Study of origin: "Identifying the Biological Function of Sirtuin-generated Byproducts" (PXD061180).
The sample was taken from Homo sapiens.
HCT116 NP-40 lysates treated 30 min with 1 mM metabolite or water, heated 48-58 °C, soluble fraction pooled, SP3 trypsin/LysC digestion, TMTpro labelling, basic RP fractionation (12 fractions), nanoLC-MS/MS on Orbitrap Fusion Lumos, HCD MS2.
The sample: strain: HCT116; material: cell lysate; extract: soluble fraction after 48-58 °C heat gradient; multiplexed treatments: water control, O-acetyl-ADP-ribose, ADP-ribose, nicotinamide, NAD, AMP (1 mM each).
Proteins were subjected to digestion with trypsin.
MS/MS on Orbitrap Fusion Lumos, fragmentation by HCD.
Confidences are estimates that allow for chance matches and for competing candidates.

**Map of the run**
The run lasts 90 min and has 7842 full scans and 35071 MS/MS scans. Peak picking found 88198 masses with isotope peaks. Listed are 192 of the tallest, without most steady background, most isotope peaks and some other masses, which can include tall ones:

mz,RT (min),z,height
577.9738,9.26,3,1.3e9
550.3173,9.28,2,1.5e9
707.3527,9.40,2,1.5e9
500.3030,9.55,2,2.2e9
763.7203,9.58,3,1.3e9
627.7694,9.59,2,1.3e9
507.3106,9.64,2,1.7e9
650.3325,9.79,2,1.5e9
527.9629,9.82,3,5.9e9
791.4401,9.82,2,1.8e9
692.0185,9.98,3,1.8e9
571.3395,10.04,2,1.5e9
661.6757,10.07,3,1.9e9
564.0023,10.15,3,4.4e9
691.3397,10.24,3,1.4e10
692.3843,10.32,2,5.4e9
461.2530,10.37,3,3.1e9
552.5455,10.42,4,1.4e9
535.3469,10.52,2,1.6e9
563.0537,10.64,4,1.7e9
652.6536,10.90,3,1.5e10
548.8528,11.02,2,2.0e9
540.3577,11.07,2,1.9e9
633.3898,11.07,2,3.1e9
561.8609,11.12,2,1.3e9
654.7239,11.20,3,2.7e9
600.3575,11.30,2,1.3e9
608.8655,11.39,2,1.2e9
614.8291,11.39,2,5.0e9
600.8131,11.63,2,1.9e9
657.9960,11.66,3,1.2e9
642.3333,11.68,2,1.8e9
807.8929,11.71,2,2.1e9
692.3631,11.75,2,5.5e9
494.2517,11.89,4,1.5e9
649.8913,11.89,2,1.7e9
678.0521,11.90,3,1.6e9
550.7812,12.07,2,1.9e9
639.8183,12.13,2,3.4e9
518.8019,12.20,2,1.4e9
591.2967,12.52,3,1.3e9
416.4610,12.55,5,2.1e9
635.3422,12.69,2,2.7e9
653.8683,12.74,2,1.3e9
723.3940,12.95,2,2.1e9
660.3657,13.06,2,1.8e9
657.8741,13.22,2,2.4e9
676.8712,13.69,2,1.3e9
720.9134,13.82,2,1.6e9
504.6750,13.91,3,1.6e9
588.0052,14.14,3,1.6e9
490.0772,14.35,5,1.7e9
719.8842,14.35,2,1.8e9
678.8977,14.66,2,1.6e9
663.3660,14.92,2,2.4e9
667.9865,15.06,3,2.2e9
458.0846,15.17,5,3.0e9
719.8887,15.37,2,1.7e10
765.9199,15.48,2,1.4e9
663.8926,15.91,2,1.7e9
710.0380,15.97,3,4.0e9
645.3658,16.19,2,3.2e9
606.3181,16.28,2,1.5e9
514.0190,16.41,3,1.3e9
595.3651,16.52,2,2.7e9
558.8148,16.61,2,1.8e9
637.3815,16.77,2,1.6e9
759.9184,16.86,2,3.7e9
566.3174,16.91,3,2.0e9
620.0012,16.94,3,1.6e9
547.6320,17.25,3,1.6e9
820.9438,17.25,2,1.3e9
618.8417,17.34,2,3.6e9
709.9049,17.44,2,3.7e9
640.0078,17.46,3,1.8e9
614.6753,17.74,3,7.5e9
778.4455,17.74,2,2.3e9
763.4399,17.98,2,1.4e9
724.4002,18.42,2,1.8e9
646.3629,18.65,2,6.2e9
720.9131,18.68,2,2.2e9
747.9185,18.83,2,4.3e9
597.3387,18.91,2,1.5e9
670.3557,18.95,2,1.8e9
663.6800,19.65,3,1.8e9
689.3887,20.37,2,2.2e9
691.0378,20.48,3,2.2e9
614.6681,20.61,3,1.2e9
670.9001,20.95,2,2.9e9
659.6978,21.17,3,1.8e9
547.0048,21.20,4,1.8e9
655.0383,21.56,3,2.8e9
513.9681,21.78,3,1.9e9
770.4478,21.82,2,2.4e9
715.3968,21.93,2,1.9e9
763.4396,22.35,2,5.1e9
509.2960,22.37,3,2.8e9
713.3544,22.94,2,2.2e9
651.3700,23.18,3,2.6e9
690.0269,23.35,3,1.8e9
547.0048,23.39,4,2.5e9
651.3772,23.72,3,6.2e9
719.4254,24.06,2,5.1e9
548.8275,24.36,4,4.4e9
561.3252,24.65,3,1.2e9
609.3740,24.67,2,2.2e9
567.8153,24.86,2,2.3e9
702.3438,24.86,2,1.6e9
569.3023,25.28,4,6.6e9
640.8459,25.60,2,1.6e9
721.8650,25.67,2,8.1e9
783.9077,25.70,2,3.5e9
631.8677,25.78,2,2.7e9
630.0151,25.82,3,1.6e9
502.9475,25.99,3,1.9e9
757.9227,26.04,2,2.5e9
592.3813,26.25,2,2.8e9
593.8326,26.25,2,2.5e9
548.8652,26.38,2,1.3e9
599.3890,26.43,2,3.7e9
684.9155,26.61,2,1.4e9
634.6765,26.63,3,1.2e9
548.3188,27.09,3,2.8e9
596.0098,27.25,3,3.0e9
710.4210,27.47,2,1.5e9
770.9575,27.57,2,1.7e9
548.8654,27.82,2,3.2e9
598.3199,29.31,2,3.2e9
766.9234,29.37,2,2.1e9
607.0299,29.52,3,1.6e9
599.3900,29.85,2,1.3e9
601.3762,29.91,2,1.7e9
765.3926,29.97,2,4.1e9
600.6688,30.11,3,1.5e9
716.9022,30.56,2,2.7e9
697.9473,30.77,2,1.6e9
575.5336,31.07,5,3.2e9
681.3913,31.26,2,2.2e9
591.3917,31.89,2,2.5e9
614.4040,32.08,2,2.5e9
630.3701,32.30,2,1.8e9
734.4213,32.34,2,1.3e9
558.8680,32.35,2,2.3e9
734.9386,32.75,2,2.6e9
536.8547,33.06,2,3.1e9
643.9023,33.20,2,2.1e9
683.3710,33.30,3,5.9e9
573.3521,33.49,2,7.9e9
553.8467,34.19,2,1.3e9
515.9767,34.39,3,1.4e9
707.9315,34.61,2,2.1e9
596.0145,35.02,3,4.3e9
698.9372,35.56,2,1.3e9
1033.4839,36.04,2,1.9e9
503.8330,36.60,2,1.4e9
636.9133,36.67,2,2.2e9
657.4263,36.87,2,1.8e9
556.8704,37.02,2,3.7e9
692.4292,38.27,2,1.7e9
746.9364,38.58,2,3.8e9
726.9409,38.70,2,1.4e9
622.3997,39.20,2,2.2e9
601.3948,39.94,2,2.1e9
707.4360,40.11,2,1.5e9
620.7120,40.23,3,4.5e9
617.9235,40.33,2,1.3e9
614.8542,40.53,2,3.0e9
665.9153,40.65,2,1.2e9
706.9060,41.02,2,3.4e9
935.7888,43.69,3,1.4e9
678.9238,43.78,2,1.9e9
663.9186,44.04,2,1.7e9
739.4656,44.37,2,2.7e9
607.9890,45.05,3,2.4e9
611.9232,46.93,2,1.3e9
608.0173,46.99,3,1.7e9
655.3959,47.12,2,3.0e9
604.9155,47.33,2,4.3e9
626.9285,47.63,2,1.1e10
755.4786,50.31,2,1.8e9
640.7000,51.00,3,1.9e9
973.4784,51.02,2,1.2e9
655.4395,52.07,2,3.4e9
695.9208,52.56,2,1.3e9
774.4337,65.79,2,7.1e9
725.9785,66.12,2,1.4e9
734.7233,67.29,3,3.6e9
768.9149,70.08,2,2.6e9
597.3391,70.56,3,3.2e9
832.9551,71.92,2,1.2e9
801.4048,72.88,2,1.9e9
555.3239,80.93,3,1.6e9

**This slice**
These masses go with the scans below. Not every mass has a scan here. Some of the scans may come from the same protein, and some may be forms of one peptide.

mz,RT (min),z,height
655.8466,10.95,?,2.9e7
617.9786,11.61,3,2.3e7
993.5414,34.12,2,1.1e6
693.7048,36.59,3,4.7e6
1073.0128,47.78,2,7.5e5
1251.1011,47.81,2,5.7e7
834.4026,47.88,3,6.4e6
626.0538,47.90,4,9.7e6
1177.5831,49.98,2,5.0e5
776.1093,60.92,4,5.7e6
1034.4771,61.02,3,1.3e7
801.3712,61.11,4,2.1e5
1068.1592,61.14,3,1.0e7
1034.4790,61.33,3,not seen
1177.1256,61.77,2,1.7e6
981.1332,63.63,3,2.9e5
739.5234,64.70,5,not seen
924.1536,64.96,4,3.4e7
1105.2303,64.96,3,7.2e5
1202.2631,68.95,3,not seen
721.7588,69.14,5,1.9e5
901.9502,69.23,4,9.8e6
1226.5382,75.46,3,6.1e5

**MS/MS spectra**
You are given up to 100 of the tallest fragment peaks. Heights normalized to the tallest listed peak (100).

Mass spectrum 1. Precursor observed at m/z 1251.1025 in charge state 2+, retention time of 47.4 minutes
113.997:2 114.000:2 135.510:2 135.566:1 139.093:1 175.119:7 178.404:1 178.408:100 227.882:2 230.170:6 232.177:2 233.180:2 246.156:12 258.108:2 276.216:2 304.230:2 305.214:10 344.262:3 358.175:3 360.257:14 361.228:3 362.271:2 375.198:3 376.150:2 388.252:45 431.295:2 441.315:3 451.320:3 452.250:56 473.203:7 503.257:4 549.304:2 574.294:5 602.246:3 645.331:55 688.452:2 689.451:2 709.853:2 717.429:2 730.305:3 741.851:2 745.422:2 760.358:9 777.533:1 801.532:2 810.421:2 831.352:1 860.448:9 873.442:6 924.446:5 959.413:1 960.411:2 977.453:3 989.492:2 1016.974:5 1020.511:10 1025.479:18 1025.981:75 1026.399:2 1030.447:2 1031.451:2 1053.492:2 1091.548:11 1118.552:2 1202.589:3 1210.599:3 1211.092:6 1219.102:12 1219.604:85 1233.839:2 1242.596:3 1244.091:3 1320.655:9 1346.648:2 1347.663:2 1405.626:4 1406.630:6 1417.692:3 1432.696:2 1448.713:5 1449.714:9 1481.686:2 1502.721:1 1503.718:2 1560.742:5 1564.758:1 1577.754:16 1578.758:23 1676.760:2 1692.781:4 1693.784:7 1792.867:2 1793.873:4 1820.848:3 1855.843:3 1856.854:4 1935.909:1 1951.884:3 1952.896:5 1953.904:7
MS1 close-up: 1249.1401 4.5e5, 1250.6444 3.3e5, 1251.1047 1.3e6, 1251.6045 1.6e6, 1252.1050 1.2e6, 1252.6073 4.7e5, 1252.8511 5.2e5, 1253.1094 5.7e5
Best match: (+304.21)-M(+15.99)PPYDEQTQAFIDAAQEAR [high]
Assignments: y11 at 1219.604 | b1 at 452.250 | y6 at 645.331 | y14 iso1 at 1578.758 | y18^2 at 1025.479 | y14 at 1577.754 | parent-CH4SO^2 at 1219.102 | y2 at 246.156 | y10 at 1091.548 | whole tag at 305.214 | y9 at 1020.511 | b5-CH4SO at 860.448 | y12 at 1320.655 | y7 at 760.358 | y13 iso1 at 1449.714 | y15 iso1 at 1693.784 | y1 at 175.119 | int PPYD at 473.203 | y17 iso1 at 1953.904 | y8 at 873.442 | b5 at 924.446 | y5 at 574.294 | y18-NH3^2 at 1016.974 | y13 at 1448.713 | y17 at 1952.896 | y14-NH3 at 1560.742 | b13 at 1856.854 | y15 at 1692.781 | y4 at 503.257 | int PPYDEQ at 730.305 | y3 at 375.198 | y11-NH3 at 1202.589 | b10-CH4SO at 1417.692 | parent-NH3^2 at 1242.596 | y3-NH3 at 358.175 | int PPYDE at 602.246 | y16 at 1855.843 | b4-CH4SO at 745.422 | int PYD at 376.150 | b2 at 549.304 | b6 at 1053.492 | b13-CH4SO at 1792.867 | b9-CH4SO at 1346.648 | int EQ at 258.108 | b6-CH4SO at 989.492 | b10 at 1481.686 | b11-CH4SO at 1564.758

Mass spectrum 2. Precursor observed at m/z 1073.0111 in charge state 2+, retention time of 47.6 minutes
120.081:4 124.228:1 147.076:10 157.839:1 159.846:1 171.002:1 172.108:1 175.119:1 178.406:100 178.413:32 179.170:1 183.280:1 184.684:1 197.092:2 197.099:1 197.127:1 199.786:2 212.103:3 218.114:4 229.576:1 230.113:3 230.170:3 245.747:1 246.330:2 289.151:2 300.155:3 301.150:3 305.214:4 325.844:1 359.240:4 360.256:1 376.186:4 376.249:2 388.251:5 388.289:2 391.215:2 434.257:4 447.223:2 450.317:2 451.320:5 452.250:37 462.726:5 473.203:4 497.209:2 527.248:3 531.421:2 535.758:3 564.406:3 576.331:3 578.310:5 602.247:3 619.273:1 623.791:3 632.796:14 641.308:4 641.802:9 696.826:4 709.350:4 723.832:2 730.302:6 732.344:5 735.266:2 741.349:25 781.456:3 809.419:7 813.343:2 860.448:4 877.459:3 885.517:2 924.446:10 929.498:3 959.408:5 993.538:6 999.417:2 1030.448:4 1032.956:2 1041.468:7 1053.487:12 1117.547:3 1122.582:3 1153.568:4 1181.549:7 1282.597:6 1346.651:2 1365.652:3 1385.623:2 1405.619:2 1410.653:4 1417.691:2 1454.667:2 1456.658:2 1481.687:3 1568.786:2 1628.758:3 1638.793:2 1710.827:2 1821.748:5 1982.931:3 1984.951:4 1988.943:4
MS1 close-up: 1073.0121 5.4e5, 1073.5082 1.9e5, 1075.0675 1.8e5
Compared with scan 1, this peptide measures about 356.18 Da lighter. Shared peaks include scan 1's b1, b5, b6 and b10. Shifted by that mass: scan 1's y4 to 147.076 (y1 here), y5 to 218.114 (y2 here), y6 to 289.151 (y3 here).
Best match: (+304.21)-M(+15.99)PPYDEQTQAFIDAAQ [high]
Assignments: b1 at 452.250 | b6 at 1053.487 | b5 at 924.446 | y1 at 147.076 | b7 at 1181.549 | b4 at 809.419 | b8 at 1282.597 | int PPYDEQ at 730.302 | int PPYD at 473.203 | Imm-F at 120.081 | whole tag at 305.214 | y2 at 218.114 | int FID at 376.186 | b5-CH4SO at 860.448 | b9 at 1410.653 | b7-CH4SO at 1117.547 | b11 at 1628.758 | b10 at 1481.687 | int TQA at 301.150 | int PPYDE at 602.247 | int IDA at 300.155 | b9-CH4SO at 1346.651 | b10-CH4SO at 1417.691 | y3 at 289.151 | int AFID at 447.223

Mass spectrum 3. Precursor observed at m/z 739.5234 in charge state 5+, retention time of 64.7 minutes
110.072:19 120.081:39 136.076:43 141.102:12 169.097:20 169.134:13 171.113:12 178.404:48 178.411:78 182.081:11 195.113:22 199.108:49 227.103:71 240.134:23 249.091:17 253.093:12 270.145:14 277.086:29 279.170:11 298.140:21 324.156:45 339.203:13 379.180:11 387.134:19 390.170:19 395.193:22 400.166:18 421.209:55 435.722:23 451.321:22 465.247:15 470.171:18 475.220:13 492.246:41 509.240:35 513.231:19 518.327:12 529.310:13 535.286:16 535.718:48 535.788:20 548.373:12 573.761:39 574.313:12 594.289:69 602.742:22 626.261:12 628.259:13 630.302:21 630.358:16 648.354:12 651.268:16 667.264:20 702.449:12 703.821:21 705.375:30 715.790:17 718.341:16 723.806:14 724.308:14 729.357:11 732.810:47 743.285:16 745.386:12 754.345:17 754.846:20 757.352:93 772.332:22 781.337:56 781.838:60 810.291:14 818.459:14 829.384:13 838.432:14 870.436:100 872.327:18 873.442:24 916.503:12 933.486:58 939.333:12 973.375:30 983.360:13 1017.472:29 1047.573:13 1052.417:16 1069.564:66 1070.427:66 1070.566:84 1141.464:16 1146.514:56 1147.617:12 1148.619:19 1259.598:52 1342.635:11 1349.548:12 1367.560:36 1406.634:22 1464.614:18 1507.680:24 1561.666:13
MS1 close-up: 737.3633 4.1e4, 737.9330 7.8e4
Best match: (+304.21)-C(+57.02)EYLM(+15.99)ELM(+15.99)TPAAC(+57.02)PEPPPEAPTEDDHDEL [high]
Assignments: b4 at 870.436 | b3 at 757.352 | b2 at 594.289 | y9 at 1070.427 | y14^2 iso1 at 781.838 | b6 at 1146.514 | y14^2 at 781.337 | int PEPP at 421.209 | b7 at 1259.598 | y9^2 at 535.718 | y13^2 at 732.810 | int PEP at 324.156 | Imm-Y at 136.076 | int PPPEA at 492.246 | y12 at 1367.560 | y8 at 973.375 | b5 at 1017.472 | b9 at 1507.680 | int PAA at 240.134 | b8 at 1406.634 | int PPEA at 395.193 | y14-H2O^2 at 772.332 | int PEA at 298.140 | y4 at 513.231 | int C(+57.02)PE at 387.134 | Imm-H at 110.072 | int LM(+15.99)E at 390.170 | int PAAC(+57.02) at 400.166 | y7 at 872.327 | y13 at 1464.614 | y9-H2O at 1052.417 | y10 at 1141.464 | y6 at 743.285 | b1 at 465.247 | y13-H2O^2 iso1 at 724.308 | int TPA at 270.145 | y13-H2O^2 at 723.806 | y5 at 628.259 | y14 at 1561.666 | int PAAC(+57.02)PE at 626.261 | y12-H2O at 1349.548 | a3 at 729.357 | b8-CH4SO at 1342.635

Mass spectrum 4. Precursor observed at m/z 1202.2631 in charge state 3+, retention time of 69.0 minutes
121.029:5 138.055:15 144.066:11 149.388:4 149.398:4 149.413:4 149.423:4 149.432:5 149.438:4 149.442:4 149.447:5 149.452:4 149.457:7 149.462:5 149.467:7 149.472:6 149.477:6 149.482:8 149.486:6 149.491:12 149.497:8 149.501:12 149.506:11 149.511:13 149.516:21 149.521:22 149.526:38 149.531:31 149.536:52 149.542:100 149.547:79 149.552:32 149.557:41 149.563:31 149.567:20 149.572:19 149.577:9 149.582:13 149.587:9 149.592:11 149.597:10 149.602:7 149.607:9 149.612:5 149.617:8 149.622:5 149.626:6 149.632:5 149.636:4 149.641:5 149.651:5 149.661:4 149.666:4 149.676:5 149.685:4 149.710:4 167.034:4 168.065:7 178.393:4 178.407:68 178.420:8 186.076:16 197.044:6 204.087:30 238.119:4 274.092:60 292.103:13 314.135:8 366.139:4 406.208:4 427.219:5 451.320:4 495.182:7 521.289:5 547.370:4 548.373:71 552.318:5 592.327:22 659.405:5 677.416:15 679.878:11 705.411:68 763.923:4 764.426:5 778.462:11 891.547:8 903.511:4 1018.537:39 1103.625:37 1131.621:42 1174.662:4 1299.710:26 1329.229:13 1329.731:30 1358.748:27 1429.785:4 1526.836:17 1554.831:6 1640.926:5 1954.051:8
Best match: (+304.21)-SEALPTDLPAPSAPDLTEPK(+304.21) with O-linked sugar of composition HexNAc1Hex1NeuAc2 (+947.323 Da); the site is not settled [fairly high]
Assignments: y2 at 548.373 | b4 at 705.411 | ox NeuAc-H2O at 274.092 | b8 at 1131.621 | b7 at 1018.537 | y7 at 1103.625 | ox HexNAc at 204.087 | Y0^2 iso1 at 1329.731 | y10 at 1358.748 | b10 at 1299.710 | b3 at 592.327 | y12 at 1526.836 | ox HexNAc-H2O at 186.076 | y3 at 677.416 | ox HexNAc fragment at 138.055 | Y0^2 at 1329.229 | ox NeuAc at 292.103 | y4 at 778.462 | y10^2 at 679.878 | ox HexNAc fragment at 144.066 | int PTD at 314.135 | y5 at 891.547 | ox HexNAc-2H2O at 168.065 | b13 at 1554.831 | y3-H2O at 659.405 | y7^2 at 552.318 | b2 at 521.289 | int LPTD at 427.219 | y12^2 iso1 at 764.426 | y8 at 1174.662 | ox HexHexNAc at 366.139 | y12^2 at 763.923 | b6 at 903.511 | y11 at 1429.785 | y1 at 451.320

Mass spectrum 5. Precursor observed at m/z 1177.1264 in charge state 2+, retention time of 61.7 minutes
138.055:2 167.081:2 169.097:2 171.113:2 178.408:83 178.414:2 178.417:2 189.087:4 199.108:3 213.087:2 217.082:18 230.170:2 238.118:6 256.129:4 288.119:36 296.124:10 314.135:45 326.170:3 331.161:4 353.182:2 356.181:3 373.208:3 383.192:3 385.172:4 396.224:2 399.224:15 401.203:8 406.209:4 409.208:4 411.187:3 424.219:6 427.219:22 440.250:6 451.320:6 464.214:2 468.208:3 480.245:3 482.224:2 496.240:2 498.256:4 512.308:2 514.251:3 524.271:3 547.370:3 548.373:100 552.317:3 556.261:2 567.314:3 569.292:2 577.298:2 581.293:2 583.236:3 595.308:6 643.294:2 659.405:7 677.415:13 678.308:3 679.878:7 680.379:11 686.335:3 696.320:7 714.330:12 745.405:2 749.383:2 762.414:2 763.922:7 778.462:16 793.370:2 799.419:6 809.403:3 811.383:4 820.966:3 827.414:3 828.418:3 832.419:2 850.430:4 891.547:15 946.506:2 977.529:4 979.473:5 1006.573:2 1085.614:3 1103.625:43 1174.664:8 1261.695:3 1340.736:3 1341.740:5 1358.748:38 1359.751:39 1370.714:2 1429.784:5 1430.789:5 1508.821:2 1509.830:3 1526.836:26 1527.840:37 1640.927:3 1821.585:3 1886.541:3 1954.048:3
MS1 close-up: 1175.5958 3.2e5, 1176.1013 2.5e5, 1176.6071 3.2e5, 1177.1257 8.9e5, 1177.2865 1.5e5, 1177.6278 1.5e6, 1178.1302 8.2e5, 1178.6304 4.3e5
Best match: SEALPTDLPAPSAPDLTEPK(+304.21) [high]
Assignments: y2 at 548.373 | int PTD at 314.135 | y7 at 1103.625 | y10 iso1 at 1359.751 | y10 at 1358.748 | y12 iso1 at 1527.840 | b3 at 288.119 | y12 at 1526.836 | int LPTD at 427.219 | b2 at 217.082 | y4 at 778.462 | y5 at 891.547 | y3 at 677.415 | b7 at 714.330 | y10^2 iso1 at 680.379 | int PTD-H2O at 296.124 | y8 at 1174.664 | b4 at 401.203 | y12^2 at 763.922 | y10^2 at 679.878 | b7-H2O at 696.320 | y3-H2O at 659.405 | int PTDLPA at 595.308 | y1 at 451.320 | int PAPSA at 424.219 | a8 at 799.419 | int APS-H2O at 238.118 | y11 iso1 at 1430.789 | y11 at 1429.784 | y10-H2O iso1 at 1341.740 | b5 at 498.256 | a2 at 189.087 | int APS at 256.129 | a7 at 686.335 | y10-H2O at 1340.736 | int PT at 199.108 | y9 at 1261.695 | int PTDLP at 524.271 | y12-H2O iso1 at 1509.830 | a4 at 373.208 | int PSAPD at 468.208 | b8 iso1 at 828.418 | b8-H2O at 809.403 | b8 at 827.414 | b4-H2O at 383.192 | y7-H2O at 1085.614 | b5-H2O at 480.245 | int DLP at 326.170 | int PAPS at 353.182 | y12-H2O at 1508.821 | int PA at 169.097 | int PDLTE at 556.261 | y6 at 1006.573 | int PT-CO at 171.113 | int PD at 213.087 | b6-H2O at 581.293

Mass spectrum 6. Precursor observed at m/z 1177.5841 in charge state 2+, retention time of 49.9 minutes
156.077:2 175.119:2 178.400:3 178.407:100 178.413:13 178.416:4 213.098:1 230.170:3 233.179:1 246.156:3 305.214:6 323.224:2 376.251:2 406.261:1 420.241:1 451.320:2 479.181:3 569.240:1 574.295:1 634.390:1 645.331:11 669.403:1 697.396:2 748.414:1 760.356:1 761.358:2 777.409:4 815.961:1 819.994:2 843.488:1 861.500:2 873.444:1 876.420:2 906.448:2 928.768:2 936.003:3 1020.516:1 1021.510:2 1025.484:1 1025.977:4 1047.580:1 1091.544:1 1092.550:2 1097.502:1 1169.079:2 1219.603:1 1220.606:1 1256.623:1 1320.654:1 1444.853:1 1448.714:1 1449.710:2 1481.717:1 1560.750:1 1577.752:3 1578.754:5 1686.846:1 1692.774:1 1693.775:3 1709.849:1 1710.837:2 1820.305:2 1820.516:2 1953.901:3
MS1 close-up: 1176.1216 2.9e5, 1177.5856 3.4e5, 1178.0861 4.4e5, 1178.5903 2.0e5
Relative to scan 1, the neutral mass is about 147.04 Da lighter. Shared peaks include that scan's y8, y9, y10, y11, y12, y13, y14 and y15. Shifted by that mass: scan 1's b5 to 777.409 (b4 here), b6 to 906.448 (b5 here), b13 to 1709.849 (b12 here).
Best match: (+304.21)-PPYDEQTQAFIDAAQEAR [high]
Assignments: y6 at 645.331 | whole tag at 305.214 | y14 iso1 at 1578.754 | b4 at 777.409 | y14 at 1577.752 | y2 at 246.156 | y15 iso1 at 1693.775 | y1 at 175.119 | parent-NH3^2 at 1169.079 | b5 at 906.448 | y10 iso1 at 1092.550 | y13 iso1 at 1449.710 | y11 iso1 at 1220.606 | b12 at 1709.849 | y12 at 1320.654 | y13 at 1448.714 | y15 at 1692.774 | y11 at 1219.603 | y10 at 1091.544 | y8 at 873.444 | a3 at 634.390 | y9 at 1020.516 | y5 at 574.295 | b10 at 1481.717 | y7 at 760.356

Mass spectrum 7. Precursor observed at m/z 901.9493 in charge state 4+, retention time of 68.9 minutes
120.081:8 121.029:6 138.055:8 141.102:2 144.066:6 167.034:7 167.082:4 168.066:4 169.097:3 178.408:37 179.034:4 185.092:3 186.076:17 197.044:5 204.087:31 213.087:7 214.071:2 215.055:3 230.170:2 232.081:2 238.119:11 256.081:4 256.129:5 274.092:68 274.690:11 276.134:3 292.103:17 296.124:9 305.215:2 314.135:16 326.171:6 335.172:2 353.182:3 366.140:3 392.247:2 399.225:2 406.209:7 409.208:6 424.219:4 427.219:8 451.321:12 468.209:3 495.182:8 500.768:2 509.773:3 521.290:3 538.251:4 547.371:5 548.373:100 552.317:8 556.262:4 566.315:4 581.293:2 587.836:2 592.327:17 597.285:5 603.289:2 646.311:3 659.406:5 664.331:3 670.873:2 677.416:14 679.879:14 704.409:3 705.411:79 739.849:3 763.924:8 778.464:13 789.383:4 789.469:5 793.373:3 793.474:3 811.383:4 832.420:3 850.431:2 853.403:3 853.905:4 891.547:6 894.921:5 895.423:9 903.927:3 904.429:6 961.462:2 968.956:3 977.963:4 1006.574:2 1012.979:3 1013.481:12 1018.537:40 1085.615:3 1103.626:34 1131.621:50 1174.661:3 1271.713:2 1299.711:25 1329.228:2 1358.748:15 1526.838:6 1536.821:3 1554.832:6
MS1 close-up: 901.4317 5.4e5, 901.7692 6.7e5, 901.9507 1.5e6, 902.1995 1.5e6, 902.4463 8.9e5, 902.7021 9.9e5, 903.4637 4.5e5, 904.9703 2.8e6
Best match: (+304.21)-SEALPTDLPAPSAPDLTEPK(+304.21) with O-linked sugar of composition HexNAc1Hex1NeuAc2 (+947.323 Da); the site is not settled [fairly high]
Assignments: y2 at 548.373 | b4 at 705.411 | ox NeuAc-H2O at 274.092 | b8 at 1131.621 | b7 at 1018.537 | y7 at 1103.626 | ox HexNAc at 204.087 | b10 at 1299.711 | ox NeuAc at 292.103 | ox HexNAc-H2O at 186.076 | b3 at 592.327 | int PTD at 314.135 | y10 at 1358.748 | y10^2 at 679.879 | y3 at 677.416 | y4 at 778.464 | y1 at 451.321 | y2^2 at 274.690 | int APS-H2O at 238.119 | int PTD-H2O at 296.124 | int LPTD at 427.219 | ox HexNAc fragment at 138.055 | y12^2 at 763.924 | y7^2 at 552.317 | int PD at 213.087 | b13 at 1554.832 | ox HexNAc fragment at 144.066 | y12 at 1526.838 | int DLP at 326.171 | y5 at 891.547 | y3-H2O at 659.406 | int APS at 256.129 | int PDLTE at 556.262 | int PAPSA at 424.219 | int PS-H2O at 167.082 | ox HexNAc-2H2O at 168.066 | int PA at 169.097 | int PSAPD at 468.209 | b2 at 521.290 | ox HexHexNAc at 366.140 | b13-H2O at 1536.821 | int PAPS at 353.182 | y7-H2O at 1085.615 | int PS at 185.092 | y8 at 1174.661 | y8^2 at 587.836 | int PA-CO at 141.102 | Y0^2 at 1329.228 | whole tag at 305.215 | y10-H2O^2 at 670.873 | int PSAPDL at 581.293 | a10 at 1271.713 | y6 at 1006.574 | b1 at 392.247

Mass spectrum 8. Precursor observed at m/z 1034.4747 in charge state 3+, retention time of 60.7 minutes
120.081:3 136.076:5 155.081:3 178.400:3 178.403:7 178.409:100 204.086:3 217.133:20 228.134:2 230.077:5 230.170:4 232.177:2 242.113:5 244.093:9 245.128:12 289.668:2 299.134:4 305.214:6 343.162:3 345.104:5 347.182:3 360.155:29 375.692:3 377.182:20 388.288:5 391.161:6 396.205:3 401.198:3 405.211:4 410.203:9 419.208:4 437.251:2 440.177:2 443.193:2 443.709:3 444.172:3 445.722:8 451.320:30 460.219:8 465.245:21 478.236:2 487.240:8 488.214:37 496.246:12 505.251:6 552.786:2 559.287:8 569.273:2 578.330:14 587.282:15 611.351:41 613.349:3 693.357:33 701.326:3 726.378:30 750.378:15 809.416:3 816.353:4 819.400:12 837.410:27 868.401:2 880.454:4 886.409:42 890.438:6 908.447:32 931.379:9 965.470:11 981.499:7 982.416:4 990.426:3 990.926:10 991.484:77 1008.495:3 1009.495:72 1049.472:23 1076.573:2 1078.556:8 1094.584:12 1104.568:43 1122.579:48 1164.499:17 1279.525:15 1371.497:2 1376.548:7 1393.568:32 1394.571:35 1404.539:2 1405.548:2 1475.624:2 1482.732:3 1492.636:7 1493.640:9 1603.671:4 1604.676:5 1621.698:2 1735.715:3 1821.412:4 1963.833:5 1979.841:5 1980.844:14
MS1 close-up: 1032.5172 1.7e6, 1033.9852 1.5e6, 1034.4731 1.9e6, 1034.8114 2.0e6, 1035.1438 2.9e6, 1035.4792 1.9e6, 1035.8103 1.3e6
Best match: (+304.21)-C(+57.02)LDGSATIPFDQVNDDYC(+57.02)DC(+57.02)K(+304.21) [high]
Assignments: b7-H2O at 991.484 | b7 at 1009.495 | b8 at 1122.579 | b8-H2O at 1104.568 | y4 at 886.409 | y2 at 611.351 | int PFDQ at 488.214 | y8 iso1 at 1394.571 | b3 at 693.357 | y8 at 1393.568 | b6 at 908.447 | y3 at 726.378 | y1 at 451.320 | int PFD at 360.155 | b5 at 837.410 | y5 at 1049.472 | b1 at 465.245 | int PF-CO at 217.133 | y6 at 1164.499 | int PFDQV at 587.282 | y7 at 1279.525 | b4 at 750.378 | b2 at 578.330 | int PF at 245.128 | a8 at 1094.584 | b5-H2O at 819.400 | int DQ at 244.093 | y9 iso1 at 1493.640 | a7 at 981.499 | y9 at 1492.636 | y8-NH3 at 1376.548 | b6-H2O at 890.438 | int FDQ at 391.161 | whole tag at 305.214 | y13 at 1979.841 | Imm-Y at 136.076 | int NDD at 345.104 | int ND at 230.077 | y10-NH3 iso1 at 1604.676 | y10-NH3 at 1603.671 | a6 at 880.454 | y13^2 at 990.426 | int VNDD at 444.172 | a5 at 809.416 | int PFDQVN at 701.326 | int DQV at 343.162 | y11 at 1735.715 | Imm-F at 120.081 | y4^2 at 443.709 | int QV at 228.134 | y9-NH3 at 1475.624 | a1 at 437.251 | y4-H2O at 868.401

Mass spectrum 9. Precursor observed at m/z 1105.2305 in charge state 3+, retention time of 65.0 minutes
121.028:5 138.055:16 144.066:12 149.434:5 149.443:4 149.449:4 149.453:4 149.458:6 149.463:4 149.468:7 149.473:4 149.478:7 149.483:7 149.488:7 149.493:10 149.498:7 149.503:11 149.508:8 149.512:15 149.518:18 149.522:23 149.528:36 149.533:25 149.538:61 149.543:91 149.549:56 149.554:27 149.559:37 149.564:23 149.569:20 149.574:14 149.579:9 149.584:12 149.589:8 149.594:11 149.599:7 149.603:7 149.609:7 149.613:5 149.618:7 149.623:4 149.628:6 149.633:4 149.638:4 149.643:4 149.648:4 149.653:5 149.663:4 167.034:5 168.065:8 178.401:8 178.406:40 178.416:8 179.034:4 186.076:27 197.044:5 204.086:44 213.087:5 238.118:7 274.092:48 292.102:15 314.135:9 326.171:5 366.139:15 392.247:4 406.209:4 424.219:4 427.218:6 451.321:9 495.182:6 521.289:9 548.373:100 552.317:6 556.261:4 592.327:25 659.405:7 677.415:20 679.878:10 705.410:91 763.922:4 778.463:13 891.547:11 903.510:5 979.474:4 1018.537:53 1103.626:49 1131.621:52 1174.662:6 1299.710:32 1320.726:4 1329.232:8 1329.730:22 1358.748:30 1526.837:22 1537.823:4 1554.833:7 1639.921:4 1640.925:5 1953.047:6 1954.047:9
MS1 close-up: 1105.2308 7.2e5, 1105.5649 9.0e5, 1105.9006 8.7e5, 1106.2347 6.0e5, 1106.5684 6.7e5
Best match: (+304.21)-SEALPTDLPAPSAPDLTEPK(+304.21) with O-linked sugar of composition HexNAc1Hex1NeuAc1 (+656.228 Da); the site is not settled [fairly high]
Assignments: y2 at 548.373 | b4 at 705.410 | b7 at 1018.537 | b8 at 1131.621 | y7 at 1103.626 | ox NeuAc-H2O at 274.092 | ox HexNAc at 204.086 | b10 at 1299.710 | y10 at 1358.748 | ox HexNAc-H2O at 186.076 | b3 at 592.327 | y12 at 1526.837 | Y0^2 iso1 at 1329.730 | y3 at 677.415 | ox HexNAc fragment at 138.055 | ox NeuAc at 292.102 | ox HexHexNAc at 366.139 | y4 at 778.463 | ox HexNAc fragment at 144.066 | y5 at 891.547 | y10^2 at 679.878 | y1 at 451.321 | b2 at 521.289 | y16 iso1 at 1954.047 | int PTD at 314.135 | ox HexNAc-2H2O at 168.065 | Y0^2 at 1329.232 | b13 at 1554.833 | y3-H2O at 659.405 | y16 at 1953.047 | int LPTD at 427.218 | y7^2 at 552.317 | y8 at 1174.662 | y13 iso1 at 1640.925 | b6 at 903.510 | int DLP at 326.171 | int PD at 213.087 | y13 at 1639.921 | y12^2 at 763.922 | b1 at 392.247 | int PAPSA at 424.219 | int PDLTE at 556.261

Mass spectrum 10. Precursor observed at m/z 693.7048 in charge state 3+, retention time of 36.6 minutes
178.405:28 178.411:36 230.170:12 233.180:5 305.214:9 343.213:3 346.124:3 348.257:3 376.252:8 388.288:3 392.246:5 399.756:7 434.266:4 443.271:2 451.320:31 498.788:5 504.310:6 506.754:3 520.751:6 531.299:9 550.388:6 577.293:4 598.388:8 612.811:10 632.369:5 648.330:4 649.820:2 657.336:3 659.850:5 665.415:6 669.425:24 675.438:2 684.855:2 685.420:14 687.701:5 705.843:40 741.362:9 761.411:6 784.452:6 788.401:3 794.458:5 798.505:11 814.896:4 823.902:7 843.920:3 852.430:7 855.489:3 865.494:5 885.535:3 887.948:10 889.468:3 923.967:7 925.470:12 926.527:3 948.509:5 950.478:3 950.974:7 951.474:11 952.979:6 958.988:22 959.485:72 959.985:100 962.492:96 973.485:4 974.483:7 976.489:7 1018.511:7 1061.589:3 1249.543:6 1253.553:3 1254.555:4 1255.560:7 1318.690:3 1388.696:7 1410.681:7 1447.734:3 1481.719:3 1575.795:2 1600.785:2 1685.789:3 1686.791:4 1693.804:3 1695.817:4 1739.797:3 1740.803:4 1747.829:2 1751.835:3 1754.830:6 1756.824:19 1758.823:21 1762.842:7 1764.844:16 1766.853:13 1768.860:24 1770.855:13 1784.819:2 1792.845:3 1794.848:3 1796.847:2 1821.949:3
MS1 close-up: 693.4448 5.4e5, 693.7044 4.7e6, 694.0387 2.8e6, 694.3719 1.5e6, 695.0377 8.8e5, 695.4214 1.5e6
Best match: none found

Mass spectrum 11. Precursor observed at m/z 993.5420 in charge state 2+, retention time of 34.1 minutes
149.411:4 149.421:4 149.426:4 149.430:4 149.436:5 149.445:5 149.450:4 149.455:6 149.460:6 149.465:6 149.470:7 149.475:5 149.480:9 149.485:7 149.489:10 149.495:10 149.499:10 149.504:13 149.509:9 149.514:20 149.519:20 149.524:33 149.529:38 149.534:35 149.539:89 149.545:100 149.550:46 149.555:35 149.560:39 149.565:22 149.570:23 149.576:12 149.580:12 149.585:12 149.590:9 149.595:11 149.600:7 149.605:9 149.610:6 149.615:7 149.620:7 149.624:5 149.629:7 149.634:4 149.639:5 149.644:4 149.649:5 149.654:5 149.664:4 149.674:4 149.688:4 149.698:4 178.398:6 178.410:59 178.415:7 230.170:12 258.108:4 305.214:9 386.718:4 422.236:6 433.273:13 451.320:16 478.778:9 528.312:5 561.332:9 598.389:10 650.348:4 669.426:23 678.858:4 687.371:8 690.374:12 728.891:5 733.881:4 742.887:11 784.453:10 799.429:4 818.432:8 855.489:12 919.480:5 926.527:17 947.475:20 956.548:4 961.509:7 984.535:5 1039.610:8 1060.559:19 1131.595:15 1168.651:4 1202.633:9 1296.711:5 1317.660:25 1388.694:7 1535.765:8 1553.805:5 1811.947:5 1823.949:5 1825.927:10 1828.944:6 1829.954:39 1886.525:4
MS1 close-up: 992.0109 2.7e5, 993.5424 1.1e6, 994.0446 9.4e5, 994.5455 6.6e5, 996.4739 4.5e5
Best match: (+304.21)-QQEQELAADAFK(+304.21) [high]
Assignments: b9 at 1317.660 | y3 at 669.426 | b5 at 947.475 | b6 at 1060.559 | y6 at 926.527 | y1 at 451.320 | b7 at 1131.595 | b1 at 433.273 | y5 at 855.489 | b3 at 690.374 | y2 at 598.389 | y4 at 784.453 | whole tag at 305.214 | b8 at 1202.633 | b2 at 561.332 | b4 at 818.432 | b11 at 1535.765 | y7 at 1039.610 | b10 at 1388.694 | parent-H2O^2 at 984.535 | y9 at 1296.711 | y11 at 1553.805 | a5 at 919.480 | y8 at 1168.651 | int AAD at 258.108

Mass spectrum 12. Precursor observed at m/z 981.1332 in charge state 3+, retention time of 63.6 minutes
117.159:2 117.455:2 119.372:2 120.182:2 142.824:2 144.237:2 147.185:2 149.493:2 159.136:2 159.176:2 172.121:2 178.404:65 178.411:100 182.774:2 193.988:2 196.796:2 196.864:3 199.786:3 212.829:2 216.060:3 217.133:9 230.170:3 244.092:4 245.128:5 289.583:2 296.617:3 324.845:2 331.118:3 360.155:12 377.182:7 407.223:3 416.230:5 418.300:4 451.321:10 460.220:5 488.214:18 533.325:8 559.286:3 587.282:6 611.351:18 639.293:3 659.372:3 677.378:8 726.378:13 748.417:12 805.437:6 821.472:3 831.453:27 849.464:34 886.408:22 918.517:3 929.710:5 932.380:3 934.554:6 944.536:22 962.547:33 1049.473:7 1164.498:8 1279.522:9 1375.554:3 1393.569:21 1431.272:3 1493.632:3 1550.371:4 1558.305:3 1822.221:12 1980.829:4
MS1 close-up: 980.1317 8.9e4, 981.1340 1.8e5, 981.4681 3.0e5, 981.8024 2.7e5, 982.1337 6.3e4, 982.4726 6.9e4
Relative to scan 8, the neutral mass is about 160.02 Da lighter. Shared peaks include that scan's y1, y2, y3, y4, y5, y6, y7 and y8. Moved by the same mass: that scan's b2 to 418.300 (b1 here), b3 to 533.325 (b2 here), b5 to 677.378 (b4 here), b6 to 748.417 (b5 here), b7 to 849.464 (b6 here).
Best match: (+304.21)-LDGSATIPFDQVNDDYC(+57.02)DC(+57.02)K(+304.21) [high]
Assignments: b6 at 849.464 | b7 at 962.547 | b6-H2O at 831.453 | b7-H2O at 944.536 | y4 at 886.408 | y8 at 1393.569 | int PFDQ at 488.214 | y2 at 611.351 | y3 at 726.378 | b5 at 748.417 | int PFD at 360.155 | y1 at 451.321 | y7 at 1279.522 | int PF-CO at 217.133 | y6 at 1164.498 | b2 at 533.325 | b4 at 677.378 | y5 at 1049.473 | a7 at 934.554 | int PFDQV at 587.282 | int PF at 245.128 | b1 at 418.300 | int DQ at 244.092 | b4-H2O at 659.372 | y8-H2O at 1375.554 | a6 at 821.472

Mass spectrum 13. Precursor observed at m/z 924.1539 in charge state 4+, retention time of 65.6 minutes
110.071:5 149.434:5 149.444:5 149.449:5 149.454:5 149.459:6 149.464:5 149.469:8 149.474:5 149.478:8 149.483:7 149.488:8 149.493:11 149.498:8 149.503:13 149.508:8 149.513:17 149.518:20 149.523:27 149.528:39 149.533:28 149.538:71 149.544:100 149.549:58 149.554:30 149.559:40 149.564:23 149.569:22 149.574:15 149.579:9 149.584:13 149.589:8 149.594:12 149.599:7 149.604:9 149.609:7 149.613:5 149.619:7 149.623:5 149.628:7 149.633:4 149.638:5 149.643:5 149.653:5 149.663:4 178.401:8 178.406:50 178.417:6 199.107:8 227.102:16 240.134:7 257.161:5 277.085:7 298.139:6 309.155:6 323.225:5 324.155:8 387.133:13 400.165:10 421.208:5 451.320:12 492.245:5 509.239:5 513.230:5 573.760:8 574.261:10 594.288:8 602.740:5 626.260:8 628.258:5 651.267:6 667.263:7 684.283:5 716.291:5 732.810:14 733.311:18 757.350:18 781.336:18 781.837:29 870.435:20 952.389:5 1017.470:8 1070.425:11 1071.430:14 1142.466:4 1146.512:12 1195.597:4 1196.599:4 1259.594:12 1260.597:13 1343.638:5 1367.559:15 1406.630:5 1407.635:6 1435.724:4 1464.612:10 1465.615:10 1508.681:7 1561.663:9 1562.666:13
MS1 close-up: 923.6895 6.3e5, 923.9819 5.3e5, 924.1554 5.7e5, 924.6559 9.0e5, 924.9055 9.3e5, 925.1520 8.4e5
Same neutral mass as scan 3, at another charge. Shared peaks include scan 3's y4, y5, y9, y12, y13, y13^2, y14 and y14^2.
Best match: (+304.21)-C(+57.02)EYLM(+15.99)ELM(+15.99)TPAAC(+57.02)PEPPPEAPTEDDHDEL [fairly high]
Assignments: y14^2 iso1 at 781.837 | b4 at 870.435 | y13^2 iso1 at 733.311 | y14^2 at 781.336 | b3 at 757.350 | y12 at 1367.559 | y9 iso1 at 1071.430 | y13^2 at 732.810 | y14 iso1 at 1562.666 | b7 iso1 at 1260.597 | b6 at 1146.512 | b7 at 1259.594 | y9 at 1070.425 | y13 iso1 at 1465.615 | y13 at 1464.612 | y14 at 1561.663 | b2 at 594.288 | b5 at 1017.470 | b8 iso1 at 1407.635 | y5 at 628.258 | y4 at 513.230 | b8 at 1406.630 | Imm-H at 110.071 | y12^2 at 684.283 | b7-CH4SO iso1 at 1196.599 | b7-CH4SO at 1195.597

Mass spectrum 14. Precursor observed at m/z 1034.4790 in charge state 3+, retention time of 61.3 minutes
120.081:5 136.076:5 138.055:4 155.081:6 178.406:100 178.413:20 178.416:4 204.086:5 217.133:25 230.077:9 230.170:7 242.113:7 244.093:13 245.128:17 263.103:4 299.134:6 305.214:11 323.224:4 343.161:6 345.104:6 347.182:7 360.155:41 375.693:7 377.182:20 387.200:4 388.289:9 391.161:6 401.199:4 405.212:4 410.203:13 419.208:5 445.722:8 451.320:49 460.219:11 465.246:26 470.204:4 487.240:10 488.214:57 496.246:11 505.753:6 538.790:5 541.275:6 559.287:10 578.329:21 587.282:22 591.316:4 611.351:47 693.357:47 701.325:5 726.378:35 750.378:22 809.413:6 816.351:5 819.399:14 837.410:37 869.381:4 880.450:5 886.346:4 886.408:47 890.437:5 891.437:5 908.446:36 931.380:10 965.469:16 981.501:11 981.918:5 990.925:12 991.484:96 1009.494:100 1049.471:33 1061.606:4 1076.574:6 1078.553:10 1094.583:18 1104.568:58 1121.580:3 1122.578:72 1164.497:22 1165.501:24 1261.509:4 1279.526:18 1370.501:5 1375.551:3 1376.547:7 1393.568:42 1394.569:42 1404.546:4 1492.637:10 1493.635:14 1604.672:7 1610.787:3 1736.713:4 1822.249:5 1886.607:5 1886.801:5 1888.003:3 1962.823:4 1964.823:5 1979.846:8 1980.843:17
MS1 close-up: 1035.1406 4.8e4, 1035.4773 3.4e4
The same precursor as scan 8. Shared peaks include that scan's y3, y4, y5, y6, y7, y8, y9 and y13.
Best match: (+304.21)-C(+57.02)LDGSATIPFDQVNDDYC(+57.02)DC(+57.02)K(+304.21) [high]
Assignments: b7 at 1009.494 | b7-H2O at 991.484 | b8 at 1122.578 | b8-H2O at 1104.568 | int PFDQ at 488.214 | y1 at 451.320 | y4 at 886.408 | y2 at 611.351 | b3 at 693.357 | y8 iso1 at 1394.569 | y8 at 1393.568 | int PFD at 360.155 | b5 at 837.410 | b6 at 908.446 | y3 at 726.378 | y5 at 1049.471 | b1 at 465.246 | int PF-CO at 217.133 | y6 iso1 at 1165.501 | y6 at 1164.497 | int PFDQV at 587.282 | b4 at 750.378 | b2 at 578.329 | y7 at 1279.526 | a8 at 1094.583 | int PF at 245.128 | y13 iso1 at 1980.843 | b5-H2O at 819.399 | y9 iso1 at 1493.635 | int DQ at 244.093 | whole tag at 305.214 | a7 at 981.501 | y9 at 1492.637 | int ND at 230.077 | y13 at 1979.846 | y8-NH3 at 1376.547 | int FDQ at 391.161 | int DQV at 343.161 | a5 at 809.413 | int NDD at 345.104 | b6-H2O iso1 at 891.437 | y13-NH3^2 at 981.918 | Imm-F at 120.081 | int PFDQVN at 701.325 | b6-H2O at 890.437 | Imm-Y at 136.076 | a6 at 880.450 | y13-NH3 at 1962.823 | y4-NH3 at 869.381 | int FD at 263.103 | y7-H2O at 1261.509 | y8-H2O at 1375.551

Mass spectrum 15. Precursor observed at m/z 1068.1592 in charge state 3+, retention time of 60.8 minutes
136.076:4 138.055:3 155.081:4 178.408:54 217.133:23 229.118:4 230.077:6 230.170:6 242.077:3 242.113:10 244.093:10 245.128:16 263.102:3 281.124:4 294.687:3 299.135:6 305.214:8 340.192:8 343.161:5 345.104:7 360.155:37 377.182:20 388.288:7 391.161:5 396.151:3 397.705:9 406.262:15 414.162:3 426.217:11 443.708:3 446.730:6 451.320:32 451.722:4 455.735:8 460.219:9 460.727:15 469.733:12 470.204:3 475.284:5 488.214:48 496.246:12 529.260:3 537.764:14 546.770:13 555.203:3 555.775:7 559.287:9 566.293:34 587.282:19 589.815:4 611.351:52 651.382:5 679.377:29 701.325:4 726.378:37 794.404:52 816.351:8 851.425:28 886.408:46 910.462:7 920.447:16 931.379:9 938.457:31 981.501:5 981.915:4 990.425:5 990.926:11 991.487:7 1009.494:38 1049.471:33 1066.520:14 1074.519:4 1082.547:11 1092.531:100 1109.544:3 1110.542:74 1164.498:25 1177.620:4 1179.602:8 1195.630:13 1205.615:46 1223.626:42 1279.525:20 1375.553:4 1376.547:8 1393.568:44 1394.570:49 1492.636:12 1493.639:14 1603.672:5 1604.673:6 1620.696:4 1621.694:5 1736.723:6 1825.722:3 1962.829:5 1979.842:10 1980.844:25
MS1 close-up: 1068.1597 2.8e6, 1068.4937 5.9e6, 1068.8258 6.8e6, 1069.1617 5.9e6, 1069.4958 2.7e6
Compared with scan 14, the neutral mass is about 101.04 Da heavier. Shared peaks include scan 14's y3, y4, y5, y6, y7, y8, y9 and y13. Moved by the same mass: scan 14's b1 to 566.293 (b2 here), b2 to 679.377 (b3 here), b3 to 794.404 (b4 here), b4 to 851.425 (b5 here), b5 to 938.457 (b6 here).
Best match: (+304.21)-TC(+57.02)LDGSATIPFDQVNDDYC(+57.02)DC(+57.02)K(+304.21) [high]
Assignments: b8-H2O at 1092.531 | b8 at 1110.542 | y2 at 611.351 | b4 at 794.404 | y8 iso1 at 1394.570 | int PFDQ at 488.214 | b9-H2O at 1205.615 | y4 at 886.408 | y8 at 1393.568 | b9 at 1223.626 | b7 at 1009.494 | int PFD at 360.155 | y3 at 726.378 | b2 at 566.293 | y5 at 1049.471 | y1 at 451.320 | b6 at 938.457 | b3 at 679.377 | b5 at 851.425 | y6 at 1164.498 | int PF-CO at 217.133 | y7 at 1279.525 | int PFDQV at 587.282 | int PF at 245.128 | b6-H2O at 920.447 | b1 at 406.262 | y9 iso1 at 1493.639 | a9 at 1195.630 | y9 at 1492.636 | y13^2 iso1 at 990.926 | a8 at 1082.547 | y13 at 1979.842 | int DQ at 244.093 | whole tag at 305.214 | y8-NH3 at 1376.547 | a6 at 910.462 | b7-H2O at 991.487 | int NDD at 345.104 | y10-NH3 iso1 at 1604.673 | int ND at 230.077 | a7 at 981.501 | y10-NH3 at 1603.672 | int DQV at 343.161 | y13-NH3 at 1962.829 | y13^2 at 990.425 | a3 at 651.382 | y10 iso1 at 1621.694 | int FDQ at 391.161 | int PFDQVN at 701.325 | int LD at 229.118 | y8-H2O at 1375.553 | y13-NH3^2 at 981.915 | y10 at 1620.696 | Imm-Y at 136.076 | y4^2 at 443.708 | int FD at 263.102

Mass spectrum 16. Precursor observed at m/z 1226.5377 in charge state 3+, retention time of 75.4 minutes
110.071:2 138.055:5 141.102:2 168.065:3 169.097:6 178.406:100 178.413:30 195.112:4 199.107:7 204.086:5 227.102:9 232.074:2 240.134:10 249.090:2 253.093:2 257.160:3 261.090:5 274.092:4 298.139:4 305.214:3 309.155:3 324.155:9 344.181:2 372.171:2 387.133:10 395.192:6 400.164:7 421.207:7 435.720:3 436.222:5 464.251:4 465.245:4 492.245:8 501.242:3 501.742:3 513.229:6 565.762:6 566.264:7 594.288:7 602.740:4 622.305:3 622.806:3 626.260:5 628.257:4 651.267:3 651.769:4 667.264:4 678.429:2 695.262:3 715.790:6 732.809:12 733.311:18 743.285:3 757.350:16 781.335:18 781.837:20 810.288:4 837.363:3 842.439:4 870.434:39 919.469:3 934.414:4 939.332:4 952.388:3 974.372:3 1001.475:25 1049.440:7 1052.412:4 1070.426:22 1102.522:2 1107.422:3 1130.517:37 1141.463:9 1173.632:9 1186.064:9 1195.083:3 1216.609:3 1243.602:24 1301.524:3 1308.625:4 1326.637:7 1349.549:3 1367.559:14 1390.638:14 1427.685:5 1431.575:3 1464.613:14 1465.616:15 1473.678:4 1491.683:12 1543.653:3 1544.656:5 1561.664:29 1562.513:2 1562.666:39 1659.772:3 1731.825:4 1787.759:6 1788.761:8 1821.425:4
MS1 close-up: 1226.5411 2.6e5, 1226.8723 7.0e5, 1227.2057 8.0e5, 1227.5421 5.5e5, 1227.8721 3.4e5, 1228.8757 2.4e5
Relative to scan 3, the neutral mass is about 15.99 Da lighter. Shared peaks include scan 3's y6, y9, y10, y12, y13, y13^2, y14 and y14^2. Shifted by that mass: that scan's b5 to 1001.475, b6 to 1130.517, b7 to 1243.602, b8 to 1390.638, b9 to 1491.683.
Best match: (+304.21)-C(+57.02)EYLMELM(+15.99)TPAAC(+57.02)PEPPPEAPTEDDHDEL [high]
Assignments: b4 at 870.434 | y14 iso1 at 1562.666 | b6 at 1130.517 | y14 at 1561.664 | b5 at 1001.475 | b7 at 1243.602 | y9 at 1070.426 | y14^2 iso1 at 781.837 | y13^2 iso1 at 733.311 | y14^2 at 781.335 | b3 at 757.350 | y13 iso1 at 1465.616 | y13 at 1464.613 | y12 at 1367.559 | b8 at 1390.638 | b9 at 1491.683 | y13^2 at 732.809 | int PAA at 240.134 | int C(+57.02)PE at 387.133 | y10 at 1141.463 | int PEP at 324.155 | int PPPEA at 492.245 | y16 iso1 at 1788.761 | int PAAC(+57.02) at 400.164 | int PEPP at 421.207 | b8-CH4SO at 1326.637 | b2 at 594.288 | y16 at 1787.759 | int PPEA at 395.192 | y4 at 513.229 | b9-CH4SO at 1427.685 | int PAAC(+57.02)PE at 626.260 | y14-H2O iso1 at 1544.656 | y9-H2O at 1052.412 | int PEA at 298.139 | a4 at 842.439 | b1 at 465.245 | b9-H2O at 1473.678 | y5 at 628.257 | y12-H2O at 1349.549 | y6 at 743.285 | b11 at 1659.772 | int PTEDDH at 695.262 | whole tag at 305.214 | y14-H2O at 1543.653 | Imm-H at 110.071 | a6 at 1102.522

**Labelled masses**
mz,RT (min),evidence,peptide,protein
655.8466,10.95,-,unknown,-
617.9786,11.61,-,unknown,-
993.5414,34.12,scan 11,(+304.21)-QQEQELAADAFK(+304.21),PRKCSH
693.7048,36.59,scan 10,unknown,-
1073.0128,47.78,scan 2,(+304.21)-M(+15.99)PPYDEQTQAFIDAAQ,PRKCSH
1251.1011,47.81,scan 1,(+304.21)-M(+15.99)PPYDEQTQAFIDAAQEAR,PRKCSH
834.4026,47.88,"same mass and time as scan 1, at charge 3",(+304.21)-M(+15.99)PPYDEQTQAFIDAAQEAR,PRKCSH
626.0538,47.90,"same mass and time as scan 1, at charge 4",(+304.21)-M(+15.99)PPYDEQTQAFIDAAQEAR,PRKCSH
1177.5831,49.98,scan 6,(+304.21)-PPYDEQTQAFIDAAQEAR,PRKCSH
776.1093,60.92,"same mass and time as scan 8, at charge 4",(+304.21)-C(+57.02)LDGSATIPFDQVNDDYC(+57.02)DC(+57.02)K(+304.21),PRKCSH
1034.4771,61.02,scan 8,(+304.21)-C(+57.02)LDGSATIPFDQVNDDYC(+57.02)DC(+57.02)K(+304.21),PRKCSH
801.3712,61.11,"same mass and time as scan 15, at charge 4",(+304.21)-TC(+57.02)LDGSATIPFDQVNDDYC(+57.02)DC(+57.02)K(+304.21),PRKCSH
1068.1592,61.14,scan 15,(+304.21)-TC(+57.02)LDGSATIPFDQVNDDYC(+57.02)DC(+57.02)K(+304.21),PRKCSH
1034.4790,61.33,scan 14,(+304.21)-C(+57.02)LDGSATIPFDQVNDDYC(+57.02)DC(+57.02)K(+304.21),PRKCSH
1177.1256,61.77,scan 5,SEALPTDLPAPSAPDLTEPK(+304.21),PRKCSH
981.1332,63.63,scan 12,(+304.21)-LDGSATIPFDQVNDDYC(+57.02)DC(+57.02)K(+304.21),PRKCSH
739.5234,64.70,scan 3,(+304.21)-C(+57.02)EYLM(+15.99)ELM(+15.99)TPAAC(+57.02)PEPPPEAPTEDDHDEL,PRKCSH
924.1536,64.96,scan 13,(+304.21)-C(+57.02)EYLM(+15.99)ELM(+15.99)TPAAC(+57.02)PEPPPEAPTEDDHDEL,PRKCSH
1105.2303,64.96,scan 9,(+304.21)-SEALPTDLPAPSAPDLTEPK(+304.21) + O-linked sugar of composition HexNAc1Hex1NeuAc1 (+656.228 Da) (site open),PRKCSH
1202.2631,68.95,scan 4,(+304.21)-SEALPTDLPAPSAPDLTEPK(+304.21) with O-linked sugar of composition HexNAc1Hex1NeuAc2 (+947.323 Da) (unlocalised),PRKCSH
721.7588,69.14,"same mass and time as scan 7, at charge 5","(+304.21)-SEALPTDLPAPSAPDLTEPK(+304.21) and O-linked sugar of composition HexNAc1Hex1NeuAc2 (+947.323 Da), position not fixed by the fragments",PRKCSH
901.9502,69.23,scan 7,(+304.21)-SEALPTDLPAPSAPDLTEPK(+304.21) with O-linked sugar of composition HexNAc1Hex1NeuAc2 (+947.323 Da); the site is not settled,PRKCSH
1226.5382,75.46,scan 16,(+304.21)-C(+57.02)EYLMELM(+15.99)TPAAC(+57.02)PEPPPEAPTEDDHDEL,PRKCSH

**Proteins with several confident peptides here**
- Scans 1, 2, 3, 4, 5, 6, 7, 8, 9, 11, 12, 13, 14, 15 and 16: 9 peptides of Glucosidase 2 subunit beta (PRKCSH, P14314). These scans cover residues 38-59, 208-219, 282-301, 356-374 and 500-528 of its 528 residues.